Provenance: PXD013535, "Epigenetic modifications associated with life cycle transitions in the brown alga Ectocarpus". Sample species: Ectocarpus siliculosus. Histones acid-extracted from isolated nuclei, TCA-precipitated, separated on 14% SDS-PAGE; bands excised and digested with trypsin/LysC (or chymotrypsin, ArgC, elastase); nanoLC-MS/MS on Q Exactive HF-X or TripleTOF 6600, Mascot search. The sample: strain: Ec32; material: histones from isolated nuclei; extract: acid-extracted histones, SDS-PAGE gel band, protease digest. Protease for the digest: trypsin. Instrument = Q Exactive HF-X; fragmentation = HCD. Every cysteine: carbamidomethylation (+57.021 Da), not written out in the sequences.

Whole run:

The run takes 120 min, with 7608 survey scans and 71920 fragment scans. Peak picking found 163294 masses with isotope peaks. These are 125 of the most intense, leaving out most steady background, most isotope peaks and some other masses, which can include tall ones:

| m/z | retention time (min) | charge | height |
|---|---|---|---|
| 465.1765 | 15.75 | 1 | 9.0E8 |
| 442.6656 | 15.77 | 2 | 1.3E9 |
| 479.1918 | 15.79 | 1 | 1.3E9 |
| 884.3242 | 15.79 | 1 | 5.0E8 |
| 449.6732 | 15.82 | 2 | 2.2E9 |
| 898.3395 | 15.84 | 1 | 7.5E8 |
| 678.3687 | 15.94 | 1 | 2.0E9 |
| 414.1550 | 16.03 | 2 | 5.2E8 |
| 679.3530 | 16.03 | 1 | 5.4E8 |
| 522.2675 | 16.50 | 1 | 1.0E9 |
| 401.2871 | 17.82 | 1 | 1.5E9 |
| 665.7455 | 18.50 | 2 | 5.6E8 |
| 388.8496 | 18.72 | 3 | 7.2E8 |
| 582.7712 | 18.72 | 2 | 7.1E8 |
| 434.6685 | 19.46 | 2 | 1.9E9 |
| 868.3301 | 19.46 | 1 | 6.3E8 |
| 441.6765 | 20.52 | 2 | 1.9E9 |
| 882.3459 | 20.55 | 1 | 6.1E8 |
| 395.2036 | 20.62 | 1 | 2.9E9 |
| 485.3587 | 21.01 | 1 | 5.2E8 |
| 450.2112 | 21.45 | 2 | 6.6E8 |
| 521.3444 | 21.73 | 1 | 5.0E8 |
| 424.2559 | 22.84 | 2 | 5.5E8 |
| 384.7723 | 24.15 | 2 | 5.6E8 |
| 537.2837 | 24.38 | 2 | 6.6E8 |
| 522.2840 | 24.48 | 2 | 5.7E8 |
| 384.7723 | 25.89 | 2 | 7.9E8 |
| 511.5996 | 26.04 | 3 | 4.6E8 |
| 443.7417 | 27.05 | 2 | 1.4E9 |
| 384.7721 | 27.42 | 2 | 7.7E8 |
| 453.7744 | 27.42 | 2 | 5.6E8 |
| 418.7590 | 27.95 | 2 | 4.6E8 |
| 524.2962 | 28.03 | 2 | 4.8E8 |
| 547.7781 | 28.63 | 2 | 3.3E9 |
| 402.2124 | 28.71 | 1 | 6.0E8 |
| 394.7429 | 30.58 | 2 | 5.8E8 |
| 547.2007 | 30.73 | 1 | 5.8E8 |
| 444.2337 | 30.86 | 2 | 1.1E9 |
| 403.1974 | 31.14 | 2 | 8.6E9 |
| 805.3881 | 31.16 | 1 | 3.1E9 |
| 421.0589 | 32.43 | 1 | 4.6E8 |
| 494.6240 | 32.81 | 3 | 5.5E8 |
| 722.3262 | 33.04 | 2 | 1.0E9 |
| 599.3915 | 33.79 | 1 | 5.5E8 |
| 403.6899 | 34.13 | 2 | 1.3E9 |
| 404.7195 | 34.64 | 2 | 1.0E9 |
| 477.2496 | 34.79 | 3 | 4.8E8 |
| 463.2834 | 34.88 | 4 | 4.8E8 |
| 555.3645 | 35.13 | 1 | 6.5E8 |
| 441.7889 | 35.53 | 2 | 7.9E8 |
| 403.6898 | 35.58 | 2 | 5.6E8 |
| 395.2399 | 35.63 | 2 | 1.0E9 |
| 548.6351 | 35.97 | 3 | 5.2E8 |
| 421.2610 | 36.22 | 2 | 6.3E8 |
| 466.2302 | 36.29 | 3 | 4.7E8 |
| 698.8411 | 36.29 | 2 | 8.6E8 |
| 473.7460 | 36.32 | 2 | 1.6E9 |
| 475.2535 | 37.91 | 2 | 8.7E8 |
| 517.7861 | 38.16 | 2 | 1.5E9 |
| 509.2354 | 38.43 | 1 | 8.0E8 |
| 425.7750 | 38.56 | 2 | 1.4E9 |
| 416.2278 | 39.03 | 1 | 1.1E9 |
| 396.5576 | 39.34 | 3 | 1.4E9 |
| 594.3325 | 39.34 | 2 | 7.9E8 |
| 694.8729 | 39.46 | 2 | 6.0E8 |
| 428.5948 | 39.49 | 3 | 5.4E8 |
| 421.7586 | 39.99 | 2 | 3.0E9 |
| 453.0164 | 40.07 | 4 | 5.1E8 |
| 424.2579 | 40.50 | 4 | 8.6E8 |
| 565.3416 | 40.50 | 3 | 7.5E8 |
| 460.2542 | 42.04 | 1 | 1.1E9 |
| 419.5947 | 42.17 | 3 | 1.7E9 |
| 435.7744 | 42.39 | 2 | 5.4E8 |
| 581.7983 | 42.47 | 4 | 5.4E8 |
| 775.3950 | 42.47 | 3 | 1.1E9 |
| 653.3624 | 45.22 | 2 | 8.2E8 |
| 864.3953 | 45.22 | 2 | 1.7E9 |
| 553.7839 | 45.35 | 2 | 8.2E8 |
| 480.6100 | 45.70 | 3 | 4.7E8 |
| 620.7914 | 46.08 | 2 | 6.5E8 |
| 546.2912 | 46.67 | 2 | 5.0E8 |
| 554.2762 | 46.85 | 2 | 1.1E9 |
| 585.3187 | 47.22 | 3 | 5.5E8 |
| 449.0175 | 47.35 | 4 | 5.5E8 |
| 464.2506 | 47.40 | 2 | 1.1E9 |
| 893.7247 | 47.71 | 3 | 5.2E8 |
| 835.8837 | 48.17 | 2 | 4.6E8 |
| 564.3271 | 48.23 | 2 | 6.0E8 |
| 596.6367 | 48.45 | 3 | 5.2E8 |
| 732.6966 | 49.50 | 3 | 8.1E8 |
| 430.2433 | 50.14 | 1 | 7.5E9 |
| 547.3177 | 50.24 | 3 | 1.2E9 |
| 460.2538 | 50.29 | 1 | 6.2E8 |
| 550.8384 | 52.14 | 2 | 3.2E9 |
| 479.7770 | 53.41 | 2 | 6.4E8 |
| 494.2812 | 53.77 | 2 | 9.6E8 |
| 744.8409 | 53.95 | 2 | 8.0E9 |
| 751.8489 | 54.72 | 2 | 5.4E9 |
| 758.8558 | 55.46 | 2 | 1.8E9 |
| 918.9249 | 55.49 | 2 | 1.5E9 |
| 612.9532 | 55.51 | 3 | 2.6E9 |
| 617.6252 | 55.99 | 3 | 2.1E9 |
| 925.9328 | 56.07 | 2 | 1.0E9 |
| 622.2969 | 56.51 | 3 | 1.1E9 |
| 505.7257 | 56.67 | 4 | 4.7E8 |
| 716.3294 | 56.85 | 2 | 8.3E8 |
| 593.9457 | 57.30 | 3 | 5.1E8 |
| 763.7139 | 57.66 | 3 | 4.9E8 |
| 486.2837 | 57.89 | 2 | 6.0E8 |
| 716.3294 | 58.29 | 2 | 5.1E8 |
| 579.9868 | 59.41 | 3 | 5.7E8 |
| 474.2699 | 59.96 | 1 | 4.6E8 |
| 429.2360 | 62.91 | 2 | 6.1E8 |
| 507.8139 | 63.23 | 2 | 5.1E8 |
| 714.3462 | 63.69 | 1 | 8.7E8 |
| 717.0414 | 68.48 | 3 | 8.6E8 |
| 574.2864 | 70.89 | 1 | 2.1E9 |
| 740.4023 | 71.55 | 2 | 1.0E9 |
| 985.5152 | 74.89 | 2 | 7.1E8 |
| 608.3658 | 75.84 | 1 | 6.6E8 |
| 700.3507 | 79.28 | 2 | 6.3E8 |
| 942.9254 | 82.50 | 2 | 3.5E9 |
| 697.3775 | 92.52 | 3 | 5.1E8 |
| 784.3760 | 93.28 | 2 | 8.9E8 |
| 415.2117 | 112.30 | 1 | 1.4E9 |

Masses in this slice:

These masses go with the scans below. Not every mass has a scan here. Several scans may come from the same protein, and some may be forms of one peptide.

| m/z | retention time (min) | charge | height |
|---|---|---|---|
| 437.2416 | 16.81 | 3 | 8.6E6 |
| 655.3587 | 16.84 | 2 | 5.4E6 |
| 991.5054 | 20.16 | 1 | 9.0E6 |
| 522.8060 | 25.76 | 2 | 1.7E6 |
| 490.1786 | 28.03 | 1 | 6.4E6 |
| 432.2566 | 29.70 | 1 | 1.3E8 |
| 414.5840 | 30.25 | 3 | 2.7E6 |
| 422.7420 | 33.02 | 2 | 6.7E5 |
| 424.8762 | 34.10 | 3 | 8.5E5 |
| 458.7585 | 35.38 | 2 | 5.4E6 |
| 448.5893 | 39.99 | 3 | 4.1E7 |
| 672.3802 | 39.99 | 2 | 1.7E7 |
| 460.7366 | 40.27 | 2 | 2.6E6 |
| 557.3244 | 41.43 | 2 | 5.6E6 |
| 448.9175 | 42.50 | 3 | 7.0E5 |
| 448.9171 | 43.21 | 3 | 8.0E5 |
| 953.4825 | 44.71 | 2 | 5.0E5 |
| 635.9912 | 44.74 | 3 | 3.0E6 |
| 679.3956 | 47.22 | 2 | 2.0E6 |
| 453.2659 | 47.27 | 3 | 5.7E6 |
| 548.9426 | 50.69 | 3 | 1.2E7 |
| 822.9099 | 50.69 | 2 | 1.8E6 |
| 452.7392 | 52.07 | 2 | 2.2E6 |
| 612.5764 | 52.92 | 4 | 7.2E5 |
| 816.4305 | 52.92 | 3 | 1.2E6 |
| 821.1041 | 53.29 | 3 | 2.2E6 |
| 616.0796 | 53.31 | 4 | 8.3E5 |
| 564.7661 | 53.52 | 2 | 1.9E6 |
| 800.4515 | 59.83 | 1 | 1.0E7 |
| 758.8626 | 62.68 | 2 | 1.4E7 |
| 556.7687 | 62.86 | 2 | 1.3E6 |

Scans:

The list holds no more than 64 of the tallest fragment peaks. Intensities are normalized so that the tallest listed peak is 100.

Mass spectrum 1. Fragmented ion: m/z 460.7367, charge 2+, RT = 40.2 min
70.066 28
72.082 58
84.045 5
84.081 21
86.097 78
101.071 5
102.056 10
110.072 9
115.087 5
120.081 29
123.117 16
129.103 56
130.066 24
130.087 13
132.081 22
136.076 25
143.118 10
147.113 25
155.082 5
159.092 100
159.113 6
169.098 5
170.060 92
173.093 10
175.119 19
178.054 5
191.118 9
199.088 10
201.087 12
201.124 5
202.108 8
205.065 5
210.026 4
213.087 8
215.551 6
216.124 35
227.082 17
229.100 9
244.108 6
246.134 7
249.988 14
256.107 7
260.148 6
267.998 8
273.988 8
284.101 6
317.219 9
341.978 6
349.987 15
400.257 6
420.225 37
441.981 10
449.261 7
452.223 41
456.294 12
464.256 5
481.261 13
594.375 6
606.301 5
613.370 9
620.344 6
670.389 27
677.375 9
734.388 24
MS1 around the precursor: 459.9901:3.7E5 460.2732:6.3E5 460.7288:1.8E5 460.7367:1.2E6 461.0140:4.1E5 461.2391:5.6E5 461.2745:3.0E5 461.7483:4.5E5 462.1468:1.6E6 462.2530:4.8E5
Interpreted peaks:
* 147.113 = y1
* 317.219 = y3
* 464.256 = y4
* 620.344 = y6
* 734.388 = y8
* 244.108 = b2
* 129.103 = y1-H2O
* 130.087 = y1-NH3
* 400.257 = y4-CH4SO
* 613.370 = y7-CH4SO
* 670.389 = y8-CH4SO
* 452.223 = parent-NH3++
* 72.082 = immonium V
* 84.081 = immonium K-NH3
* 86.097 = immonium L/I
* 159.092 = immonium W
Hits: {"WGGGVM[Oxidation]GLK": "99%"}
Protein: 60S ribosomal protein L7a (Esi_0043_0040, D8LN40)

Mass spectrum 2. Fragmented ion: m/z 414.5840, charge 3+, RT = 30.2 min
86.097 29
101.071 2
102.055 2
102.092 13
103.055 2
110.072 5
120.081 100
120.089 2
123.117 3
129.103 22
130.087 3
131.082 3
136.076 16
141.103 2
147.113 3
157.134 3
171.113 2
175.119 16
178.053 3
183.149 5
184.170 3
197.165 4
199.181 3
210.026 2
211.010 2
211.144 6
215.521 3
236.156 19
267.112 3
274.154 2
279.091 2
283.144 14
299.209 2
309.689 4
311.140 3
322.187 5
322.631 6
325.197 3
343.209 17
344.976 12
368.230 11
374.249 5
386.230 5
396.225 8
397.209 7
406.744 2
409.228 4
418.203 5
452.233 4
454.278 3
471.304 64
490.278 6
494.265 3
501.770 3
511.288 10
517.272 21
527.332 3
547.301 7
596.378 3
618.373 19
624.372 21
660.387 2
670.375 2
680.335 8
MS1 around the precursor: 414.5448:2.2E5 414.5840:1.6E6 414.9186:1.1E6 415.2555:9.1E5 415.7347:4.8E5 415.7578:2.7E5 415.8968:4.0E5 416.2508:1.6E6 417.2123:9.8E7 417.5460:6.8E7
Interpreted peaks:
* 147.113 = y1
* 374.249 = y3
* 471.304 = y4
* 236.156 = y4++
* 618.373 = y5
* 309.689 = y5++
* 299.209 = b3
* 511.288 = b5
* 624.372 = b6
* 129.103 = y1-H2O
* 130.087 = y1-NH3
* 454.278 = y4-NH3
* 211.144 = b2-NH3
* 141.103 = b3-H2O++
* 396.225 = b4-H2O
* 397.209 = b4-NH3
* 494.265 = b5-NH3
* 596.378 = a6
* 171.113 = internal-VA
* 325.197 = internal-PAR
* 86.097 = immonium L/I
* 120.081 = immonium F
Hits: {"KVADPLFPARK": "99%"}
Protein: 60S ribosomal protein L7a (Esi_0043_0040, D8LN40)

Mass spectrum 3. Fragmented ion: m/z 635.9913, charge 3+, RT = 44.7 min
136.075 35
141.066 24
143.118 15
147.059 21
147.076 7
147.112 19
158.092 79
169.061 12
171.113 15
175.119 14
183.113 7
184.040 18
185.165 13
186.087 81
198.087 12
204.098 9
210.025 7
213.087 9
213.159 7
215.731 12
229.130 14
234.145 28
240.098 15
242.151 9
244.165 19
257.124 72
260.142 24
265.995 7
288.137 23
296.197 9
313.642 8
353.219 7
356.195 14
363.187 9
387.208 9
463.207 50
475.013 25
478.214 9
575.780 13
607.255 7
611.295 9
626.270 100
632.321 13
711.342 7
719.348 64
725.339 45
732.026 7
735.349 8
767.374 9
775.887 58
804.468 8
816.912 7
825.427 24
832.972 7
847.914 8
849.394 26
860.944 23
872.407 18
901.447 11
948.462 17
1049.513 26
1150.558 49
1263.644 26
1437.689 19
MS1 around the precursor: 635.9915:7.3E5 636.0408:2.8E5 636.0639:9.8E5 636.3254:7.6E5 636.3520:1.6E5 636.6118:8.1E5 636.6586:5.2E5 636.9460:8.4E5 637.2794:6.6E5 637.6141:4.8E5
Interpreted peaks:
* 147.112 = y1
* 234.145 = y2
* 363.187 = y3
* 478.214 = y4
* 607.255 = y5
* 1437.689 = y12
* 719.348 = y12++
* 775.887 = y13++
* 825.427 = y14++
* 860.944 = y15++
* 186.087 = b2
* 257.124 = b3
* 356.195 = b4
* 767.374 = y13-NH3++
* 816.912 = y14-NH3++
* 169.061 = b2-NH3
* 240.098 = b3-NH3
* 611.295 = b6-H2O
* 158.092 = a2
* 229.130 = a3
* 143.118 = internal-AV-CO
* 171.113 = internal-AV
* 185.165 = internal-VI-CO
* 213.159 = internal-VI
* 242.151 = internal-AAV
* 387.208 = internal-ICL
Hits: {"NAAVICLTTVNK[Methyl]EDESK": "99%"}
Protein: 60S ribosomal protein L7a (Esi_0043_0040, D8LN40)

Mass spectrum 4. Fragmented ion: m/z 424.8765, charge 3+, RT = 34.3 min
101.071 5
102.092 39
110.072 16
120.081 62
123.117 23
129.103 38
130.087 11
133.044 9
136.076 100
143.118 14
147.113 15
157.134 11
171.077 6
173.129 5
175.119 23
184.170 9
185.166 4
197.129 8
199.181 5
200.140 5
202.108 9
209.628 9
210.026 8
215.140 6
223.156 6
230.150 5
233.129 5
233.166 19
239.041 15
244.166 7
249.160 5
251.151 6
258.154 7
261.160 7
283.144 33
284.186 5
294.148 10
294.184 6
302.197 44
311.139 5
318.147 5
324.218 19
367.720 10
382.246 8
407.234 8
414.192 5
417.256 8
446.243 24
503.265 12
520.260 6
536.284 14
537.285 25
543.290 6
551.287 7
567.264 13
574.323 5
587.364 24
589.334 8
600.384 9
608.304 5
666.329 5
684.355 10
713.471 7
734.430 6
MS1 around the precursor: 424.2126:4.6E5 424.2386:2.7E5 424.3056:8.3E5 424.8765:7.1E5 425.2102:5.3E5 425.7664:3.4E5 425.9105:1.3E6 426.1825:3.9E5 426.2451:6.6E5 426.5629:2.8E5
Interpreted peaks:
* 147.113 = y1
* 294.148 = y2
* 407.234 = y3
* 567.264 = y4
* 414.192 = y6++
* 446.243 = b4
* 543.290 = b5
* 129.103 = y1-H2O
* 130.087 = y1-NH3
* 230.150 = y2-CH4SO
* 503.265 = y4-CH4SO
* 666.329 = y5-CH4SO
* 382.246 = b4-CH4SO
* 318.147 = internal-M[Oxidation]GI
* 133.044 = immonium C(cam)
* 136.076 = immonium Y
Hits: {"KM[Oxidation]GIPYCIM[Oxidation]K": "99%"}
Protein: 60S ribosomal protein L7a (Esi_0043_0040, D8LN40)

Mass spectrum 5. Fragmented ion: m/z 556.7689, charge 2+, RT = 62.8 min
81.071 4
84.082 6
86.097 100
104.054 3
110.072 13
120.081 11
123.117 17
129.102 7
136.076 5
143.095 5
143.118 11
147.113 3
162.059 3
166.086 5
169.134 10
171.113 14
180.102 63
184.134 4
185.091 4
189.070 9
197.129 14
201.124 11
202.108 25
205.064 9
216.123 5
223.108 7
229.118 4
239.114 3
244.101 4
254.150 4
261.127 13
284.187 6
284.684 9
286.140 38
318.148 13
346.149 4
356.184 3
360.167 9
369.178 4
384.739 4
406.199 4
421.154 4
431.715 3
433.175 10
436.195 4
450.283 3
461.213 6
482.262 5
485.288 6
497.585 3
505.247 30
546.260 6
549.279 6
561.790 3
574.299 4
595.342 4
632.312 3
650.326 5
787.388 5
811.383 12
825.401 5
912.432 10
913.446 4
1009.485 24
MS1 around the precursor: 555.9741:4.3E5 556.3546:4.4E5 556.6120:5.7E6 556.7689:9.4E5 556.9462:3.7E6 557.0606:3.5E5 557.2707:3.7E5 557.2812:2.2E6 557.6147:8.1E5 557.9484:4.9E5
Interpreted peaks:
* 147.113 = y1
* 811.383 = y6
* 406.199 = y6++
* 189.070 = b2
* 129.102 = y1-H2O
* 261.127 = y2-NH3
* 421.154 = internal-PYC
* 84.082 = immonium K-NH3
* 86.097 = immonium L/I
* 104.054 = immonium M
* 136.076 = immonium Y
Hits: {"MGIPYCIMK": "85%"}
Protein: 60S ribosomal protein L7a (Esi_0043_0040, D8LN40)

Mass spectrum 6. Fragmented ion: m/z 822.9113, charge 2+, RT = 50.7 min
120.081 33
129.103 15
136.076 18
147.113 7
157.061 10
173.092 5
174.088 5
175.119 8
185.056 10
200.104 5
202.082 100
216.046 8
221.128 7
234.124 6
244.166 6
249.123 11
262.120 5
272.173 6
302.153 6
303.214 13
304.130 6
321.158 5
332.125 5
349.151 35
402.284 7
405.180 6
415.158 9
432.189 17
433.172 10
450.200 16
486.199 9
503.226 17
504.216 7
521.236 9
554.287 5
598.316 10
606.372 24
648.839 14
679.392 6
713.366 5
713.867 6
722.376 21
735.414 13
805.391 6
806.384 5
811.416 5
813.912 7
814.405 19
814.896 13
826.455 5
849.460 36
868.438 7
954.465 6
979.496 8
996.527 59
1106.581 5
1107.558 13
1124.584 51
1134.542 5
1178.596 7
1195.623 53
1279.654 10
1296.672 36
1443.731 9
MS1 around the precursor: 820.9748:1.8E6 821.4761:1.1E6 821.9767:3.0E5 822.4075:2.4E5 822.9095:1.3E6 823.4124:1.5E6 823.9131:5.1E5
Interpreted peaks:
* 147.113 = y1
* 303.214 = y2
* 402.284 = y3
* 606.372 = y5
* 735.414 = y6
* 849.460 = y7
* 996.527 = y8
* 1124.584 = y9
* 1195.623 = y10
* 598.316 = y10++
* 1296.672 = y11
* 648.839 = y11++
* 1443.731 = y12
* 722.376 = y12++
* 202.082 = b2
* 349.151 = b3
* 450.200 = b4
* 521.236 = b5
* 129.103 = y1-H2O
* 979.496 = y8-NH3
* 1106.581 = y9-H2O
* 1107.558 = y9-NH3
* 554.287 = y9-NH3++
* 1178.596 = y10-NH3
* 1279.654 = y11-NH3
* 713.366 = y12-H2O++
* 713.867 = y12-NH3++
* 185.056 = b2-NH3
* 332.125 = b3-NH3
* 432.189 = b4-H2O
* 433.172 = b4-NH3
* 503.226 = b5-H2O
* 174.088 = a2
* 321.158 = a3
* 813.912 = parent-H2O++
* 814.405 = parent-NH3++
* 173.092 = internal-TA
* 200.104 = internal-AQ
* 221.128 = internal-FT-CO
* 234.124 = internal-NF-CO
* 249.123 = internal-FT
* 262.120 = internal-NF
* 120.081 = immonium F
Hits: {"SNFTAQFNEGFVRK": "99%"}
Protein: 60S ribosomal protein L7a (Esi_0043_0040, D8LN40)

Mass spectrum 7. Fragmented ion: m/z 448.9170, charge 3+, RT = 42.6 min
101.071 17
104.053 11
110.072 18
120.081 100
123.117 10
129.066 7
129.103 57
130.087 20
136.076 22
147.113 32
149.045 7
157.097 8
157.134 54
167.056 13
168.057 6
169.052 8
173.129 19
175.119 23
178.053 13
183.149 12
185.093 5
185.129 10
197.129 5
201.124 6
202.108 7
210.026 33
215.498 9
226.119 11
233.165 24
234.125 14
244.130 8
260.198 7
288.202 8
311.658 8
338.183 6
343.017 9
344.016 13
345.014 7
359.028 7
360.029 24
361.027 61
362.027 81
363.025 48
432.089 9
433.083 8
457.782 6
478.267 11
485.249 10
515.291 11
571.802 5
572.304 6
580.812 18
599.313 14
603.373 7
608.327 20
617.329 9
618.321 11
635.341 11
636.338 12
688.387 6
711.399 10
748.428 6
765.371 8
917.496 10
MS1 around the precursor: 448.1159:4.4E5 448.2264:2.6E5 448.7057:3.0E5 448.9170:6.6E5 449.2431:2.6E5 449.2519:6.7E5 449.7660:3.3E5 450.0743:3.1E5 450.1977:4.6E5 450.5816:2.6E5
Interpreted peaks:
* 147.113 = y1
* 260.198 = y2
* 603.373 = y5
* 917.496 = y8
* 580.812 = y10++
* 185.129 = b2
* 129.103 = y1-H2O
* 130.087 = y1-NH3
* 571.802 = y10-H2O++
* 572.304 = y10-NH3++
* 157.134 = a2
* 101.071 = immonium Q
Hits: {"AIDKN[Deamidated]QATELLK": "50%", "AIDKNQ[Deamidated]ATELLK": "25%"}
The peaks do not settle the modification site.
Protein: 60S ribosomal protein L7a (Esi_0043_0040, D8LN40), if the peptide is right

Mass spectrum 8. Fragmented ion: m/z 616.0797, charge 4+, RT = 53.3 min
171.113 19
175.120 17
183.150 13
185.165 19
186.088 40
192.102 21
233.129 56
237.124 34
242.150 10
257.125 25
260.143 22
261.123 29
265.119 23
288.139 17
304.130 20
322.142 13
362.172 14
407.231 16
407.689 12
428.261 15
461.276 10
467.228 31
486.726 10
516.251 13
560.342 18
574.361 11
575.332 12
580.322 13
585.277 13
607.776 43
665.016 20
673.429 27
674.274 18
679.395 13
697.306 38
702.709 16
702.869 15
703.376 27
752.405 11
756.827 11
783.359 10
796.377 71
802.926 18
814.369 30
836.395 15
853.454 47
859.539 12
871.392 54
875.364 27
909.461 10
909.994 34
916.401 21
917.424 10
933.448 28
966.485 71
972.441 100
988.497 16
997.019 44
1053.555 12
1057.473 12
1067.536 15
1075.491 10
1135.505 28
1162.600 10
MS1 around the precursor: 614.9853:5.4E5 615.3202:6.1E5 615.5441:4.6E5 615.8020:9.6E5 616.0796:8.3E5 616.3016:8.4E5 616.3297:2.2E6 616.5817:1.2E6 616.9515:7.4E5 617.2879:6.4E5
Relative to scan 3, the neutral mass is about 555.34 Da heavier. The peaks in common include that scan's b2 and b3. Moved by the same mass, divided by the ion's charge: scan 3's y5 to 1162.600 (y10 here), y12++ to 997.019 (y17++ here), y13++ to 1053.555 (y18++ here).
Interpreted peaks:
* 461.276 = y4
* 574.361 = y5
* 1162.600 = y10
* 997.019 = y17++
* 665.016 = y17+++
* 1053.555 = y18++
* 702.709 = y18+++
* 186.088 = b2
* 257.125 = b3
* 988.497 = y17-NH3++
Hits: {"NAAVICLTTVNK[Methyl]EDESKLSNLK": "85%", "NAAVICLTTVNKEDESK[Methyl]LSNLK": "5%"}
The peaks do not settle the modification site.
Protein: 60S ribosomal protein L7a (Esi_0043_0040, D8LN40)
Probably co-isolated: YTGIVNCFTR, charge 2, m/z 615.80; its peaks: y1 175.120, b2 265.119, b3 322.142, y5 697.306, y6 796.377, y7 909.461, y8 966.485, y9 1067.536

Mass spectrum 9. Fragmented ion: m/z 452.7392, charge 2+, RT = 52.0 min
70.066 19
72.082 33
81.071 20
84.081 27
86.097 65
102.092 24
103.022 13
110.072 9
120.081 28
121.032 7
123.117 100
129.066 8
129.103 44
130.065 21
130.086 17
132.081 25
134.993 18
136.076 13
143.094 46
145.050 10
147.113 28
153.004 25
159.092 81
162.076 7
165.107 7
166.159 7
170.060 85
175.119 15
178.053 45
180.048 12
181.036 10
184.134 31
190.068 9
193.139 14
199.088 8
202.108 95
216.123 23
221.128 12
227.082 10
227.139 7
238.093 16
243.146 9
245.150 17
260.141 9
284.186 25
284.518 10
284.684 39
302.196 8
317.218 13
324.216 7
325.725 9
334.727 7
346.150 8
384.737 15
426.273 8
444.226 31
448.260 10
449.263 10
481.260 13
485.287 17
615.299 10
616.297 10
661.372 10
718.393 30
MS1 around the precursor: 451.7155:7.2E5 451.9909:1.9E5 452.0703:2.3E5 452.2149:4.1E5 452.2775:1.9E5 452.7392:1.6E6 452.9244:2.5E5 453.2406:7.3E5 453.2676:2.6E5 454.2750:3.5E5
Compared with scan 1, the neutral mass is about 16.00 Da lighter. The peaks in common include scan 1's y1 and y3. Shifted by that mass: scan 1's y4 to 448.260, y8 to 718.393.
Interpreted peaks:
* 147.113 = y1
* 317.218 = y3
* 448.260 = y4
* 661.372 = y7
* 718.393 = y8
* 129.103 = y1-H2O
* 130.086 = y1-NH3
* 216.123 = y4-NH3++
* 444.226 = parent-NH3++
* 72.082 = immonium V
* 84.081 = immonium K-NH3
* 86.097 = immonium L/I
* 159.092 = immonium W
Hits: {"WGGGVMGLK": "99%"}
Protein: 60S ribosomal protein L7a (Esi_0043_0040, D8LN40)

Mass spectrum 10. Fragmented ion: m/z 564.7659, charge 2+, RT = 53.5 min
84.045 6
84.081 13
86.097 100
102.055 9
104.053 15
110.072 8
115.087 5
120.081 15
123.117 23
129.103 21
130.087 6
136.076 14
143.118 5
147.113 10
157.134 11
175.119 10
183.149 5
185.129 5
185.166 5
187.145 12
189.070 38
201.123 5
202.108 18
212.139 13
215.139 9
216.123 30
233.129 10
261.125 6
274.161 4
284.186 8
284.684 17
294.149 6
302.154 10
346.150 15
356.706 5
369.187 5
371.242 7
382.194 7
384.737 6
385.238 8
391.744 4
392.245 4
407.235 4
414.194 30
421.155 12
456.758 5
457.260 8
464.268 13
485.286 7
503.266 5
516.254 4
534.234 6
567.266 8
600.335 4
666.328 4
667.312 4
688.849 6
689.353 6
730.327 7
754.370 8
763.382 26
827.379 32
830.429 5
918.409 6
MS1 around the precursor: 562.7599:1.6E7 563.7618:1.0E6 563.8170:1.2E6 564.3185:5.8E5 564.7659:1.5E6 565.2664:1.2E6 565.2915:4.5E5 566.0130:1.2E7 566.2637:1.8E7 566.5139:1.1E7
Compared with scan 5, the neutral mass is about 15.99 Da heavier. Recurring here: scan 5's b2 and y1. Moved by the same mass, divided by the ion's charge: that scan's y6 to 827.379, y6++ to 414.194.
Interpreted peaks:
* 147.113 = y1
* 294.149 = y2
* 407.235 = y3
* 567.266 = y4
* 730.327 = y5
* 827.379 = y6
* 414.194 = y6++
* 189.070 = b2
* 302.154 = b3
* 129.103 = y1-H2O
* 130.087 = y1-NH3
* 503.266 = y4-CH4SO
* 666.328 = y5-CH4SO
* 763.382 = y6-CH4SO
* 382.194 = y6-CH4SO++
* 274.161 = a3
* 421.155 = internal-PYC
* 84.081 = immonium K-NH3
* 86.097 = immonium L/I
* 104.053 = immonium M
* 136.076 = immonium Y
Hits: {"MGIPYCIM[Oxidation]K": "99%"}
Protein: 60S ribosomal protein L7a (Esi_0043_0040, D8LN40)

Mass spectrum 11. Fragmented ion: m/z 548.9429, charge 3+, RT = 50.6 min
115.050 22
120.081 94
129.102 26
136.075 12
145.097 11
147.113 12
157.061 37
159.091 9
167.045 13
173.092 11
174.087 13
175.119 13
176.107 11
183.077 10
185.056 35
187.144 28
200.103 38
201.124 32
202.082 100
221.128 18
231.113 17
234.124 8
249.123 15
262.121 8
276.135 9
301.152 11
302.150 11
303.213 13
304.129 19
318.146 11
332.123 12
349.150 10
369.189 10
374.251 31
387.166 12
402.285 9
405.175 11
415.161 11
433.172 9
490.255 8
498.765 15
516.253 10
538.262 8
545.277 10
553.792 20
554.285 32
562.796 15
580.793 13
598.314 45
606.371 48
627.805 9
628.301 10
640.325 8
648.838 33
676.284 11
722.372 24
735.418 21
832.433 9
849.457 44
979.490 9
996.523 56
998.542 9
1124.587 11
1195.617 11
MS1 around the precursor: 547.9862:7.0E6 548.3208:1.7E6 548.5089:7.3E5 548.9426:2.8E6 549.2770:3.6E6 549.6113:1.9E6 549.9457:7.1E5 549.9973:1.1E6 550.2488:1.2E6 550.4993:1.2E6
The same neutral mass as scan 6, in a different charge state and at about the same time. Recurring here: scan 6's y6, y7, y8, y9, y10, y10++, y11++ and y12++.
Interpreted peaks:
* 147.113 = y1
* 303.213 = y2
* 402.285 = y3
* 606.371 = y5
* 735.418 = y6
* 849.457 = y7
* 996.523 = y8
* 498.765 = y8++
* 1124.587 = y9
* 562.796 = y9++
* 1195.617 = y10
* 598.314 = y10++
* 648.838 = y11++
* 722.372 = y12++
* 202.082 = b2
* 349.150 = b3
* 129.102 = y1-H2O
* 832.433 = y7-NH3
* 490.255 = y8-NH3++
* 553.792 = y9-H2O++
* 554.285 = y9-NH3++
* 640.325 = y11-NH3++
* 185.056 = b2-NH3
* 332.123 = b3-NH3
* 433.172 = b4-NH3
* 174.087 = a2
* 145.097 = internal-TA-CO
* 173.092 = internal-TA
* 200.103 = internal-AQ
* 221.128 = internal-FT-CO
* 231.113 = internal-FT-H2O
* 234.124 = internal-NF-CO
* 249.123 = internal-FT
* 262.121 = internal-NF
* 276.135 = internal-QF
* 301.152 = internal-TAQ
* 120.081 = immonium F
Hits: {"SNFTAQFNEGFVRK": "99%"}
Protein: 60S ribosomal protein L7a (Esi_0043_0040, D8LN40)

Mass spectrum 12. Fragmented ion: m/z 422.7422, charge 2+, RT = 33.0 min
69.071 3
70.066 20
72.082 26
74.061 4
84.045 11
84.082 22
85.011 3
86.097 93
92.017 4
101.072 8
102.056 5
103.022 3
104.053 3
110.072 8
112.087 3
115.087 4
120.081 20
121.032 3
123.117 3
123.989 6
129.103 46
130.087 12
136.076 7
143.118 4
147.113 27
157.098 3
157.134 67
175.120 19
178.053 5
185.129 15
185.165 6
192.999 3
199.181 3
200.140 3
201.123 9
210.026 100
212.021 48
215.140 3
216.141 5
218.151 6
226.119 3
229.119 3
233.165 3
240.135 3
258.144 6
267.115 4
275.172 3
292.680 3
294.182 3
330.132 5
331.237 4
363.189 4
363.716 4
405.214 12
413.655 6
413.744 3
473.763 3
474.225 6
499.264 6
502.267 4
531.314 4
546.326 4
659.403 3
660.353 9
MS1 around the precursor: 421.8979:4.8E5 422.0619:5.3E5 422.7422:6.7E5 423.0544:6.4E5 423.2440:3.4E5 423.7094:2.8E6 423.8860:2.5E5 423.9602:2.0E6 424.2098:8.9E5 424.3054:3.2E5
Interpreted peaks:
* 147.113 = y1
* 218.151 = y2
* 331.237 = y3
* 531.314 = y5
* 660.353 = y6
* 185.129 = b2
* 129.103 = y1-H2O
* 130.087 = y1-NH3
* 200.140 = y2-H2O
* 201.123 = y2-NH3
* 157.134 = a2
* 330.132 = internal-EAE
* 84.045 = immonium E-H2O
* 84.082 = immonium K-NH3
* 86.097 = immonium L/I
* 102.056 = immonium E
Hits: {"AIEAELAK": "85%", "ALEAELAK": "15%"}
Leucine and isoleucine cannot be told apart here.
Protein: 60S ribosomal protein L7a (Esi_0043_0040, D8LN40)

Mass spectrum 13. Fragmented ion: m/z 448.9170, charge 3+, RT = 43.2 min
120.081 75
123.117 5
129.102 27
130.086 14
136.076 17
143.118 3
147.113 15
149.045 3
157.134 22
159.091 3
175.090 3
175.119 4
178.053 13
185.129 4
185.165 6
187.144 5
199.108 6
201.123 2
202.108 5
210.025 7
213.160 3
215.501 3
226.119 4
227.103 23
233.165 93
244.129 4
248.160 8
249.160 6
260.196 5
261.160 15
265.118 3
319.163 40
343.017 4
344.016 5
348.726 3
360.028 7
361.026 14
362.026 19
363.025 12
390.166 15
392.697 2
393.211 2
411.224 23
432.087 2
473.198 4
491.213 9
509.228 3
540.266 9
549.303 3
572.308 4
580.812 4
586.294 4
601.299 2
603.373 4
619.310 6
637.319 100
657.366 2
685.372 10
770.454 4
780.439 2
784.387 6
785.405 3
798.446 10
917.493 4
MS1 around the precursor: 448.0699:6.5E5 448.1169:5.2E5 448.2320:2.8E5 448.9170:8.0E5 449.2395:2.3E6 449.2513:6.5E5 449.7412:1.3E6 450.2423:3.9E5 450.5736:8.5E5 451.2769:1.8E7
Interpreted peaks:
* 147.113 = y1
* 260.196 = y2
* 187.144 = y3++
* 603.373 = y5
* 917.493 = y8
* 580.812 = y10++
* 185.129 = b2
* 129.102 = y1-H2O
* 130.086 = y1-NH3
* 411.224 = b4-NH3
* 157.134 = a2
Hits: {"AIDKN[Deamidated]QATELLK": "50%", "AIDKNQ[Deamidated]ATELLK": "30%"}
The peaks do not settle the modification site.
Protein: 60S ribosomal protein L7a (Esi_0043_0040, D8LN40), if the peptide is right

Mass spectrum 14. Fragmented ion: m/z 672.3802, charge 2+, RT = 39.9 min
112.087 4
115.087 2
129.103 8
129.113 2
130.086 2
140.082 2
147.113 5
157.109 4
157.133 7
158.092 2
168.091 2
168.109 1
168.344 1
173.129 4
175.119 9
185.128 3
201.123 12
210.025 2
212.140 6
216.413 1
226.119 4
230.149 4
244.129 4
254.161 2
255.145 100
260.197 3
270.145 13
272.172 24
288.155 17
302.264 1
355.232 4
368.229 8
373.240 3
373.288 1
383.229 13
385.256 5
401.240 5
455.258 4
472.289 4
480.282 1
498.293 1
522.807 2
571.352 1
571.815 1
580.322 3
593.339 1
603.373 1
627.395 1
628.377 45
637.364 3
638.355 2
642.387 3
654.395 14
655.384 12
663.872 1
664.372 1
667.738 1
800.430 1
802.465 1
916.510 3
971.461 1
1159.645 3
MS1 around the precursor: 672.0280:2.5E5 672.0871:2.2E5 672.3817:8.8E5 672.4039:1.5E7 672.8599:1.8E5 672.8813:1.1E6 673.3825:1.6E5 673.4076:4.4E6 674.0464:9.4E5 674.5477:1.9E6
Interpreted peaks:
* 147.113 = y1
* 260.197 = y2
* 603.373 = y5
* 802.465 = y7
* 916.510 = y8
* 522.807 = y9++
* 1159.645 = y10
* 580.322 = y10++
* 185.128 = b2
* 129.103 = y1-H2O
* 130.086 = y1-NH3
* 157.133 = a2
* 663.872 = parent-NH3++
* 664.372 = parent-NH3++ iso1
Hits: {"AIDKNQATELLK": "90%"}
Protein: 60S ribosomal protein L7a (Esi_0043_0040, D8LN40)

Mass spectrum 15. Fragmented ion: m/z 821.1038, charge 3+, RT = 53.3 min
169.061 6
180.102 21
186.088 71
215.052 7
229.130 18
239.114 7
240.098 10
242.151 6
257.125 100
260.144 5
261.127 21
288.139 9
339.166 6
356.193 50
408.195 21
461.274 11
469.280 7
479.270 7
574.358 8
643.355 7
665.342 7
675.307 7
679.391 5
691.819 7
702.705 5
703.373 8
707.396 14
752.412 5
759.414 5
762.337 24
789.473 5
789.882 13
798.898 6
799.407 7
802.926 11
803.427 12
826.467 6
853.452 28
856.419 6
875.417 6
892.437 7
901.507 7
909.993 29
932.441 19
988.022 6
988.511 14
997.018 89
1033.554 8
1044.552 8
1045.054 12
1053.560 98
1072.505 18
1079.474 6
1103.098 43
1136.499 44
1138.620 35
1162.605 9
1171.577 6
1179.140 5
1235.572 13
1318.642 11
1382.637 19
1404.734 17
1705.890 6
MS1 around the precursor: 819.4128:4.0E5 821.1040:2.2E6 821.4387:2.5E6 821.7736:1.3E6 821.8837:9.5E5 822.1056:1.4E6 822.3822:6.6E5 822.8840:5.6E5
Same neutral mass as scan 8, in a different charge state and at about the same time. The peaks in common include scan 8's b2, b3, y4, y5, y10, y17++ and y18++.
Interpreted peaks:
* 461.274 = y4
* 574.358 = y5
* 1033.554 = y9
* 1162.605 = y10
* 759.414 = y13++
* 997.018 = y17++
* 1053.560 = y18++
* 1103.098 = y19++
* 1138.620 = y20++
* 186.088 = b2
* 257.125 = b3
* 356.193 = b4
* 469.280 = b5
* 901.507 = y8-NH3
* 988.022 = y17-H2O++
* 988.511 = y17-NH3++
* 1045.054 = y18-NH3++
* 169.061 = b2-NH3
* 239.114 = b3-H2O
* 240.098 = b3-NH3
* 339.166 = b4-NH3
* 229.130 = a3
* 242.151 = internal-AAV
Hits: {"NAAVICLTTVNK[Methyl]EDESKLSNLK": "99%"}
Protein: 60S ribosomal protein L7a (Esi_0043_0040, D8LN40)

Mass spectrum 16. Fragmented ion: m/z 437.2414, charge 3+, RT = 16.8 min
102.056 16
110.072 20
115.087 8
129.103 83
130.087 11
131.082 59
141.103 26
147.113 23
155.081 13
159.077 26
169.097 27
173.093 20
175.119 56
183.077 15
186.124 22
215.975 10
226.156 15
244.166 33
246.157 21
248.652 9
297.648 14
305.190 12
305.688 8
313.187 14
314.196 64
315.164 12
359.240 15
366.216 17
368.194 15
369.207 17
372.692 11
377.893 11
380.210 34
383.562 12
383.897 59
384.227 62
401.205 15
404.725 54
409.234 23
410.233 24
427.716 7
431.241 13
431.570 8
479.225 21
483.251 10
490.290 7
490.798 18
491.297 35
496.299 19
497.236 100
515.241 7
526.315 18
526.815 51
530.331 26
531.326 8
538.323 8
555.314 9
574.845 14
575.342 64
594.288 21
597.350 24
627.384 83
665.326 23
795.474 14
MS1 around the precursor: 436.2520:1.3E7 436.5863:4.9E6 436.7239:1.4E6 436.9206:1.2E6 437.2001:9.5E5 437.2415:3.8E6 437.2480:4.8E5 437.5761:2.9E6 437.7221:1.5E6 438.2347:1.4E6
Interpreted peaks:
* 147.113 = y1
* 244.166 = y2
* 530.331 = y5
* 627.384 = y6
* 314.196 = y6++
* 795.474 = y8
* 526.815 = y10++
* 129.103 = y1-H2O
* 130.087 = y1-NH3
* 226.156 = y2-H2O
* 305.190 = y6-H2O++
* 183.077 = b2-H2O
* 368.194 = b4-H2O
* 497.236 = b5-H2O
* 594.288 = b6-H2O
* 297.648 = b6-H2O++
* 665.326 = b7-H2O
* 102.056 = a1
* 173.093 = a2
* 431.241 = parent-H2O+++
* 431.570 = parent-NH3+++
* 313.187 = internal-PSK
* 384.227 = internal-APSK
Hits: {"EAGKEPAPSKAPK": "99%"}
Protein: 60S ribosomal protein L7a (Esi_0043_0040, D8LN40)

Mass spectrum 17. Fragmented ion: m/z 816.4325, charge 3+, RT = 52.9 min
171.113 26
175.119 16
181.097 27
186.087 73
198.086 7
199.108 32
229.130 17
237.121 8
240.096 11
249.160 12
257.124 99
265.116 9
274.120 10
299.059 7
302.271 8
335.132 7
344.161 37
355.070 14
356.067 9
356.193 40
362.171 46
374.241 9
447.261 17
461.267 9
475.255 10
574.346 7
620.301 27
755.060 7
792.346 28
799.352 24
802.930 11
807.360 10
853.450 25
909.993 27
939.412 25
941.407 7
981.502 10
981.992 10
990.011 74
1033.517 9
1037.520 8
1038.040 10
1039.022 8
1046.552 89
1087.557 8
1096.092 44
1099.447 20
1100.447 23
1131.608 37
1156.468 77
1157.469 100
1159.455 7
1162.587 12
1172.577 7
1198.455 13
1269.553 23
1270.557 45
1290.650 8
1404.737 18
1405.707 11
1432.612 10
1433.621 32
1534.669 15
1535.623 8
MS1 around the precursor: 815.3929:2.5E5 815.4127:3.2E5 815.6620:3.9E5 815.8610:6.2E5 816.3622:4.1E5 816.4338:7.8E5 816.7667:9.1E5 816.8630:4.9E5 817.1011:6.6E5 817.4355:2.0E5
Compared with scan 15, the neutral mass is about 14.01 Da lighter. The peaks in common include scan 15's b2, b3, b4, y4 and y10. Shifted by that mass, divided by the ion's charge: that scan's y17++ to 990.011, y18++ to 1046.552, y19++ to 1096.092, y20++ to 1131.608.
Interpreted peaks:
* 374.241 = y3
* 461.267 = y4
* 1162.587 = y10
* 1404.737 = y12
* 802.930 = y14++
* 853.450 = y15++
* 909.993 = y16++
* 990.011 = y17++
* 1046.552 = y18++
* 1096.092 = y19++
* 1131.608 = y20++
* 186.087 = b2
* 257.124 = b3
* 356.193 = b4
* 1037.520 = b19++
* 981.502 = y17-NH3++
* 1038.040 = y18-NH3++
* 240.096 = b3-NH3
* 229.130 = a3
* 171.113 = internal-AV
* 274.120 = internal-IC
Hits: {"NAAVICLTTVNKEDESKLSNLK": "99%"}
Protein: 60S ribosomal protein L7a (Esi_0043_0040, D8LN40)

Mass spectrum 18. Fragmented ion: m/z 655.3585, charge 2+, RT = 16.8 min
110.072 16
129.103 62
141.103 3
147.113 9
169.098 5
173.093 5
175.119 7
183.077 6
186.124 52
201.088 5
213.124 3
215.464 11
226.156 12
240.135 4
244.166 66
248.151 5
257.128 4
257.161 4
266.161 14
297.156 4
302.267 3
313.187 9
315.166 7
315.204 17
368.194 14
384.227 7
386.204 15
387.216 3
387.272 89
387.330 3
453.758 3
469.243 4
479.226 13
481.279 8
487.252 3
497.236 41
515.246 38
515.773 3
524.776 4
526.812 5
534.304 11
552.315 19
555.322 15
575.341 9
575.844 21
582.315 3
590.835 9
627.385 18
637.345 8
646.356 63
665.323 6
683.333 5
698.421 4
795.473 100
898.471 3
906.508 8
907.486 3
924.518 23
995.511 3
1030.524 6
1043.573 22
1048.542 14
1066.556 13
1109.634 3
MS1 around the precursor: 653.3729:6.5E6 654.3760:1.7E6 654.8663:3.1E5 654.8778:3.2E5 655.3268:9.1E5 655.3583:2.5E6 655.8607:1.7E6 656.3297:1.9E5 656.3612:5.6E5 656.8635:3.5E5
The same neutral mass as scan 16, at another charge and at about the same time. Shared peaks include that scan's y1, y2, y6, y8 and y10++.
Interpreted peaks:
* 147.113 = y1
* 244.166 = y2
* 315.204 = y3
* 627.385 = y6
* 698.421 = y7
* 795.473 = y8
* 924.518 = y9
* 526.812 = y10++
* 1109.634 = y11
* 555.322 = y11++
* 590.835 = y12++
* 201.088 = b2
* 386.204 = b4
* 515.246 = b5
* 683.333 = b7
* 995.511 = b10
* 1066.556 = b11
* 582.315 = b12++
* 129.103 = y1-H2O
* 226.156 = y2-H2O
* 906.508 = y9-H2O
* 907.486 = y9-NH3
* 453.758 = y9-H2O++
* 183.077 = b2-H2O
* 368.194 = b4-H2O
* 497.236 = b5-H2O
* 665.323 = b7-H2O
* 1048.542 = b11-H2O
* 524.776 = b11-H2O++
* 173.093 = a2
* 487.252 = a5
* 646.356 = parent-H2O++
* 141.103 = internal-PA-CO
* 169.098 = internal-PA
* 186.124 = internal-GK
* 257.161 = internal-AGK
* 297.156 = internal-GKE-H2O
* 313.187 = internal-PSK
* 315.166 = internal-GKE
* 384.227 = internal-APSK
* 481.279 = internal-PAPSK
* 552.315 = internal-PAPSKA
Hits: {"EAGKEPAPSKAPK": "99%"}
Protein: 60S ribosomal protein L7a (Esi_0043_0040, D8LN40)

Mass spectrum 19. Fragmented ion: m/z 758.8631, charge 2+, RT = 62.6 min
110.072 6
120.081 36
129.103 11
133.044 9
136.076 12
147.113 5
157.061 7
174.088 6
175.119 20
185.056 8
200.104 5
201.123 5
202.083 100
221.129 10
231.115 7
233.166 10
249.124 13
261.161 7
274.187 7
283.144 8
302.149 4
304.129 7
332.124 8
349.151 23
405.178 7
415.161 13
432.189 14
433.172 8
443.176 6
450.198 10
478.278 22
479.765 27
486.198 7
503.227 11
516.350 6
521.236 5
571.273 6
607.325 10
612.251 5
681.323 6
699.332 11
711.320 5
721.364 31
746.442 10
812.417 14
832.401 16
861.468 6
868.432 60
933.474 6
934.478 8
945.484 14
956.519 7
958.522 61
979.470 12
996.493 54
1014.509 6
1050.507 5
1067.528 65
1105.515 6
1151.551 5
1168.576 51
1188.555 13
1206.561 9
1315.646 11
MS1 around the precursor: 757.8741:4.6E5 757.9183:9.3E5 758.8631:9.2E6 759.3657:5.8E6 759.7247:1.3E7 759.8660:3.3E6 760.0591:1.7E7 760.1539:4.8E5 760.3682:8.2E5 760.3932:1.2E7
Against scan 11, this peptide measures about 128.10 Da lighter. The peaks in common include that scan's b2 and b3. Shifted by that mass: that scan's y2 to 175.119 (y1 here), y3 to 274.187 (y2 here), y5 to 478.278 (y4 here), y6 to 607.325 (y5 here), y7 to 721.364 (y6 here).
Interpreted peaks:
* 175.119 = y1
* 274.187 = y2
* 478.278 = y4
* 607.325 = y5
* 721.364 = y6
* 868.432 = y7
* 996.493 = y8
* 1067.528 = y9
* 1168.576 = y10
* 1315.646 = y11
* 202.083 = b2
* 349.151 = b3
* 450.198 = b4
* 521.236 = b5
* 979.470 = y8-NH3
* 1050.507 = y9-NH3
* 1151.551 = y10-NH3
* 185.056 = b2-NH3
* 332.124 = b3-NH3
* 432.189 = b4-H2O
* 433.172 = b4-NH3
* 503.227 = b5-H2O
* 174.088 = a2
* 200.104 = internal-AQ
* 221.129 = internal-FT-CO
* 231.115 = internal-FT-H2O
* 249.124 = internal-FT
* 120.081 = immonium F
Hits: {"SNFTAQFNEGFVR": "99%"}
Protein: 60S ribosomal protein L7a (Esi_0043_0040, D8LN40)
Probably co-isolated: LFTFHADICTLPDTEKQIK, charge 3, m/z 759.72; its peaks: y1 147.113, b2 261.161, y4 516.350, y6 746.442, b7 832.401, y7 861.468, b8 945.484, y8 958.522, b9 1105.515, b10 1206.561

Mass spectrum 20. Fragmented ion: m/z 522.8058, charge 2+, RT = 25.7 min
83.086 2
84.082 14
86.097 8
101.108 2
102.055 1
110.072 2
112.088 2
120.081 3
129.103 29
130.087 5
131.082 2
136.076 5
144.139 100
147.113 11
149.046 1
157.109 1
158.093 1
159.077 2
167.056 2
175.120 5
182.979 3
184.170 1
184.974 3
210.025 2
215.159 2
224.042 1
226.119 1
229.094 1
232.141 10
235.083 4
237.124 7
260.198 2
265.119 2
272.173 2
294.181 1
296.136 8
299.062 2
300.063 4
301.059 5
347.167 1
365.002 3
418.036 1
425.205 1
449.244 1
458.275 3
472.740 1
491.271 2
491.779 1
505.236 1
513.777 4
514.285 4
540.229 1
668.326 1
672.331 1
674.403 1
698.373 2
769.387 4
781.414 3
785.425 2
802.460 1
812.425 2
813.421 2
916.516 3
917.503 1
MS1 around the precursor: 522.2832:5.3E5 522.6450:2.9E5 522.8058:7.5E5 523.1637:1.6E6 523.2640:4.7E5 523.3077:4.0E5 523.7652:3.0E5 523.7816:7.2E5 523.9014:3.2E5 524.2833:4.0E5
Against scan 14, this peptide measures about 299.15 Da lighter. The peaks in common include scan 14's y1, y2, y7 and y8.
Interpreted peaks:
* 147.113 = y1
* 260.198 = y2
* 674.403 = y6
* 802.460 = y7
* 916.516 = y8
* 672.331 = b6
* 785.425 = b7
* 129.103 = y1-H2O
* 130.087 = y1-NH3
* 226.119 = b2-NH3
* 101.108 = a1
* 514.285 = parent-NH3++
* 84.082 = immonium K-NH3
* 86.097 = immonium L/I
* 102.055 = immonium E
Hits: {"KNQATELLK": "90%"}
Protein: 60S ribosomal protein L7a (Esi_0043_0040, D8LN40)

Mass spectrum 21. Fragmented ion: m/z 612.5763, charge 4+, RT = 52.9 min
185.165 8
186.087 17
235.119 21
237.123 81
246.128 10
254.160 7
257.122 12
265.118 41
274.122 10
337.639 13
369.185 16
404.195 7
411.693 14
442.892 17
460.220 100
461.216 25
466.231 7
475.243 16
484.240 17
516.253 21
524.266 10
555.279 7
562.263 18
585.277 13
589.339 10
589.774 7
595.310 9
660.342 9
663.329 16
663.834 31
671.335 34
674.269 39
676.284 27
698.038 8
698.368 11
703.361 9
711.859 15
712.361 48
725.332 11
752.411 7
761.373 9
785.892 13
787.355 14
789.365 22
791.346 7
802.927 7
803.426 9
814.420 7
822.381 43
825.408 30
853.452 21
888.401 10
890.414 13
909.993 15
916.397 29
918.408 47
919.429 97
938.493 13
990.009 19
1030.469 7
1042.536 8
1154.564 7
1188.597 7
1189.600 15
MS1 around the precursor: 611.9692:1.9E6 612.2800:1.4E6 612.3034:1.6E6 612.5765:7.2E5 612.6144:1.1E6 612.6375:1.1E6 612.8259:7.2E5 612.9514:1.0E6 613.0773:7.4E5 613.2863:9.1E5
The same neutral mass as scan 17, in a different charge state and at about the same time. The peaks in common include that scan's b2, b3, y14++, y15++, y16++ and y17++.
Interpreted peaks:
* 752.411 = y13++
* 802.927 = y14++
* 853.452 = y15++
* 909.993 = y16++
* 990.009 = y17++
* 660.342 = y17+++
* 698.038 = y18+++
* 186.087 = b2
* 257.122 = b3
* 698.368 = y18+++ iso1
* 803.426 = y14++ iso1
Hits: {"NAAVICLTTVNKEDESKLSNLK": "90%"}
Protein: 60S ribosomal protein L7a (Esi_0043_0040, D8LN40)

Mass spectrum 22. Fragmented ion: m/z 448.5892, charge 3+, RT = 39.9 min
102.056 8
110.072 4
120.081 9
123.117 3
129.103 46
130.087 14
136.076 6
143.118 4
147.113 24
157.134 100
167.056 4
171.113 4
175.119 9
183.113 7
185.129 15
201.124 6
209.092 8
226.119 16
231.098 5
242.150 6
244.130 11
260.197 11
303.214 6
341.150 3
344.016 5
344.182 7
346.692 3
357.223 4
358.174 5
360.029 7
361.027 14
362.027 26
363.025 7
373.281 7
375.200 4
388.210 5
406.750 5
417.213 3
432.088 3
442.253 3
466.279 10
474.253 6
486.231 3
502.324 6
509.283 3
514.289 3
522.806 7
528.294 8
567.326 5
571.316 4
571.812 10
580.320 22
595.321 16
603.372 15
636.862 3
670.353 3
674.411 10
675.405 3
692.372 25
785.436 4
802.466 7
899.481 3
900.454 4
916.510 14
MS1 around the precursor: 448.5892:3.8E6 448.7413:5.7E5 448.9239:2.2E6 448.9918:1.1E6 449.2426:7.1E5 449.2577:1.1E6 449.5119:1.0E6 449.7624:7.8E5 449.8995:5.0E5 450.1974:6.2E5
Same neutral mass as scan 14, at another charge and at about the same time. Shared peaks include that scan's b2, y1, y2, y5, y7, y8, y9++ and y10++.
Interpreted peaks:
* 147.113 = y1
* 260.197 = y2
* 373.281 = y3
* 502.324 = y4
* 603.372 = y5
* 674.411 = y6
* 802.466 = y7
* 916.510 = y8
* 522.806 = y9++
* 580.320 = y10++
* 636.862 = y11++
* 185.129 = b2
* 670.353 = b6
* 129.103 = y1-H2O
* 130.087 = y1-NH3
* 785.436 = y7-NH3
* 899.481 = y8-NH3
* 514.289 = y9-NH3++
* 571.316 = y10-H2O++
* 571.812 = y10-NH3++
* 157.134 = a2
* 231.098 = internal-TE
* 244.130 = internal-DK
* 344.182 = internal-TEL
* 358.174 = internal-DKN
* 486.231 = internal-DKNQ
* 102.056 = immonium E
Hits: {"AIDKNQATELLK": "99%"}
Protein: 60S ribosomal protein L7a (Esi_0043_0040, D8LN40)

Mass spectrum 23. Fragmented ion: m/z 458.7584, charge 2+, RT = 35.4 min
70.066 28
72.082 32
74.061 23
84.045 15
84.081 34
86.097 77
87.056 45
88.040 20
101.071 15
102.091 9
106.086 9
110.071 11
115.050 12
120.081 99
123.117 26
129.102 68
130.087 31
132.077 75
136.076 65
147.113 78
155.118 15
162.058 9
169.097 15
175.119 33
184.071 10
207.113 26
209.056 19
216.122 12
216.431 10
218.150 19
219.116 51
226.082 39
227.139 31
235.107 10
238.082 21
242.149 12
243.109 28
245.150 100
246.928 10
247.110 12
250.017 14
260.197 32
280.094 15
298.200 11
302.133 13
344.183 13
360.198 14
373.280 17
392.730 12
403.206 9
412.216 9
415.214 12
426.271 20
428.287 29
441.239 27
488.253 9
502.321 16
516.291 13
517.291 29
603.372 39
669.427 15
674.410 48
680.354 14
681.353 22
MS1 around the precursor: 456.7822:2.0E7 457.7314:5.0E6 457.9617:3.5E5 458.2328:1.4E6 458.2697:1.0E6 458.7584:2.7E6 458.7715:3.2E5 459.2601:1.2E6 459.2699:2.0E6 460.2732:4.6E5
Relative to scan 20, this peptide measures about 128.09 Da lighter. Shared peaks include scan 20's y1, y2 and y6.
Interpreted peaks:
* 147.113 = y1
* 260.197 = y2
* 373.280 = y3
* 502.321 = y4
* 603.372 = y5
* 674.410 = y6
* 243.109 = b2
* 129.102 = y1-H2O
* 130.087 = y1-NH3
* 392.730 = y7-H2O++
* 226.082 = b2-NH3
* 87.056 = a1
* 302.133 = internal-ATE
* 344.183 = internal-TEL
* 74.061 = immonium T
* 84.045 = immonium E-H2O
* 84.081 = immonium K-NH3
* 86.097 = immonium L/I
* 101.071 = immonium Q
Hits: {"NQATELLK": "99%"}
Protein: 60S ribosomal protein L7a (Esi_0043_0040, D8LN40)

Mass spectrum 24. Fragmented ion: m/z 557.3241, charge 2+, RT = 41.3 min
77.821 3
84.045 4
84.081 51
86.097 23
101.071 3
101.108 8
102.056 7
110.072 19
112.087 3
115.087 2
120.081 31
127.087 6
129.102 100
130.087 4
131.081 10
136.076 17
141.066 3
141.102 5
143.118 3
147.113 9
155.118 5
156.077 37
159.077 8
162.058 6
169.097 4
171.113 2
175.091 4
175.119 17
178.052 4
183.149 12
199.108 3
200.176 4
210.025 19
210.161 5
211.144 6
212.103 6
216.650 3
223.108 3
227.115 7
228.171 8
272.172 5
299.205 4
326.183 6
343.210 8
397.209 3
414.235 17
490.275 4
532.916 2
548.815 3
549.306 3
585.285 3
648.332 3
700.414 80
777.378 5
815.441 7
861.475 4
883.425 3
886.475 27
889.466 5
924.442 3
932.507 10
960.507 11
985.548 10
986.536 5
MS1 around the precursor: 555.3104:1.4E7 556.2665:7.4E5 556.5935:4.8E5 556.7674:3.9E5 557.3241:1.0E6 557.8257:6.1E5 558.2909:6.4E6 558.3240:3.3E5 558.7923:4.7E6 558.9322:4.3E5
Compared with scan 2, this peptide measures about 128.10 Da lighter. The peaks in common include scan 2's b3. Moved by the same mass: scan 2's y4 to 343.210 (y3 here), y5 to 490.275 (y4 here).
Interpreted peaks:
* 175.119 = y1
* 343.210 = y3
* 490.275 = y4
* 700.414 = y6
* 815.441 = y7
* 886.475 = y8
* 985.548 = y9
* 228.171 = b2
* 299.205 = b3
* 414.235 = b4
* 326.183 = y3-NH3
* 210.161 = b2-H2O
* 211.144 = b2-NH3
* 397.209 = b4-NH3
* 101.108 = a1
* 200.176 = a2
* 548.815 = parent-NH3++
* 84.081 = immonium K-NH3
* 86.097 = immonium L/I
* 112.087 = immonium R-NH3
* 120.081 = immonium F
Hits: {"KVADPLFPAR": "99%"}
Protein: 60S ribosomal protein L7a (Esi_0043_0040, D8LN40)

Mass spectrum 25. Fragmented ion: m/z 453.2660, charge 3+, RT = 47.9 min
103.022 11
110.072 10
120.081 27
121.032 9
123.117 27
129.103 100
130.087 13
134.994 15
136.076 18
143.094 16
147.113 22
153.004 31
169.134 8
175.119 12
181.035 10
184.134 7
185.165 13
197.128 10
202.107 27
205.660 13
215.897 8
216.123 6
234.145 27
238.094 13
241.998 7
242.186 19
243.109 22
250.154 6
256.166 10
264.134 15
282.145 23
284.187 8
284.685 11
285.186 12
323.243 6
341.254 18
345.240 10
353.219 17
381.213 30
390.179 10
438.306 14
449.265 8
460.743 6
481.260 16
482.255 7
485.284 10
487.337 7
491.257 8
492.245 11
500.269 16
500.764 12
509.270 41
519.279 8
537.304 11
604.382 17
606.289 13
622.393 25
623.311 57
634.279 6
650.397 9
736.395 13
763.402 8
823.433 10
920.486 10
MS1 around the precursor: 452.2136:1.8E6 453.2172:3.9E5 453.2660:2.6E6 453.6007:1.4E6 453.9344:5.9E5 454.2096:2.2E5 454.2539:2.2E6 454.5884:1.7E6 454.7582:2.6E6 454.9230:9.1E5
Interpreted peaks:
* 147.113 = y1
* 234.145 = y2
* 381.213 = y3
* 509.270 = y4
* 623.311 = y5
* 736.395 = y6
* 823.433 = y7
* 920.486 = y8
* 460.743 = y8++
* 242.186 = b2
* 341.254 = b3
* 438.306 = b4
* 622.393 = b6
* 129.103 = y1-H2O
* 130.087 = y1-NH3
* 491.257 = y4-H2O
* 492.245 = y4-NH3
* 606.289 = y5-NH3
* 500.269 = y9-H2O++
* 500.764 = y9-NH3++
* 323.243 = b3-H2O
* 604.382 = b6-H2O
* 169.134 = internal-VP-CO
* 197.128 = internal-VP
* 243.109 = internal-NQ
* 264.134 = internal-PPS-H2O
* 282.145 = internal-PPS
* 390.179 = internal-NQF
* 120.081 = immonium F
Hits: {"LKVPPSINQFSK": "99%"}
Protein: 60S ribosomal protein L7a (Esi_0043_0040, D8LN40)

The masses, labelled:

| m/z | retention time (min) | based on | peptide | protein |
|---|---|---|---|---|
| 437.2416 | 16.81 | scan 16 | EAGKEPAPSKAPK | 60S ribosomal protein L7a (D8LN40) |
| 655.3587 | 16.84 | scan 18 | EAGKEPAPSKAPK | 60S ribosomal protein L7a (D8LN40) |
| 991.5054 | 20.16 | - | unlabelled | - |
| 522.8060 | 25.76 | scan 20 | KNQATELLK | 60S ribosomal protein L7a (D8LN40) |
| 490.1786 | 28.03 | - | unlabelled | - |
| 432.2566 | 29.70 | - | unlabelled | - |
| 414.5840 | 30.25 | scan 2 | KVADPLFPARK | 60S ribosomal protein L7a (D8LN40) |
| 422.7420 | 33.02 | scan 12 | AIEAELAK | 60S ribosomal protein L7a (D8LN40) |
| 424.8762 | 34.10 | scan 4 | KM[Oxidation]GIPYCIM[Oxidation]K | 60S ribosomal protein L7a (D8LN40) |
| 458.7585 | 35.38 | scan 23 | NQATELLK | 60S ribosomal protein L7a (D8LN40) |
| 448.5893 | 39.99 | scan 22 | AIDKNQATELLK | 60S ribosomal protein L7a (D8LN40) |
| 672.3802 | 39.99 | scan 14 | AIDKNQATELLK | 60S ribosomal protein L7a (D8LN40) |
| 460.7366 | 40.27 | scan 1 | WGGGVM[Oxidation]GLK | 60S ribosomal protein L7a (D8LN40) |
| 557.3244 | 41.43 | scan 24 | KVADPLFPAR | 60S ribosomal protein L7a (D8LN40) |
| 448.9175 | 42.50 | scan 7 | AIDKN[Deamidated]QATELLK (uncertain) | 60S ribosomal protein L7a (D8LN40), if the peptide is right |
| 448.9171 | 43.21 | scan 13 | AIDKN[Deamidated]QATELLK (uncertain) | 60S ribosomal protein L7a (D8LN40), if the peptide is right |
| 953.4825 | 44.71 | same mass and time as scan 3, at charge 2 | NAAVICLTTVNK[Methyl]EDESK | 60S ribosomal protein L7a (D8LN40) |
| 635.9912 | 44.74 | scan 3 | NAAVICLTTVNK[Methyl]EDESK | 60S ribosomal protein L7a (D8LN40) |
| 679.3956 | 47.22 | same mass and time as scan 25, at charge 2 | LKVPPSINQFSK | 60S ribosomal protein L7a (D8LN40) |
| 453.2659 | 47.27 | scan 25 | LKVPPSINQFSK | 60S ribosomal protein L7a (D8LN40) |
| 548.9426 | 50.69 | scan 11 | SNFTAQFNEGFVRK | 60S ribosomal protein L7a (D8LN40) |
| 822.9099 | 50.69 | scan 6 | SNFTAQFNEGFVRK | 60S ribosomal protein L7a (D8LN40) |
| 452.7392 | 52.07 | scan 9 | WGGGVMGLK | 60S ribosomal protein L7a (D8LN40) |
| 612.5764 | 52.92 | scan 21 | NAAVICLTTVNKEDESKLSNLK | 60S ribosomal protein L7a (D8LN40) |
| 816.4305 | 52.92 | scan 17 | NAAVICLTTVNKEDESKLSNLK | 60S ribosomal protein L7a (D8LN40) |
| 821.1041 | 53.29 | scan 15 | NAAVICLTTVNK[Methyl]EDESKLSNLK | 60S ribosomal protein L7a (D8LN40) |
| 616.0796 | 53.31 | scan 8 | NAAVICLTTVNK[Methyl]EDESKLSNLK (site uncertain) | 60S ribosomal protein L7a (D8LN40) |
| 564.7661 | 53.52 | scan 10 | MGIPYCIM[Oxidation]K | 60S ribosomal protein L7a (D8LN40) |
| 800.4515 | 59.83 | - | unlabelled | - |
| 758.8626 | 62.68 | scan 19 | SNFTAQFNEGFVR | 60S ribosomal protein L7a (D8LN40) |
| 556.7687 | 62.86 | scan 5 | MGIPYCIMK | 60S ribosomal protein L7a (D8LN40) |

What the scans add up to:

- Scans 1, 2, 3, 4, 5, 6, 8, 9, 10, 11, 12, 14, 15, 16, 17, 18, 19, 20, 21, 22, 23, 24 and 25: 15 peptides of 60S ribosomal protein L7a (Esi_0043_0040, D8LN40). These scans cover residues 18-28, 66-89, 114-126, 168-177, 190-234 and 245-252 of its 256 residues. Scans 7 and 13 may belong here too.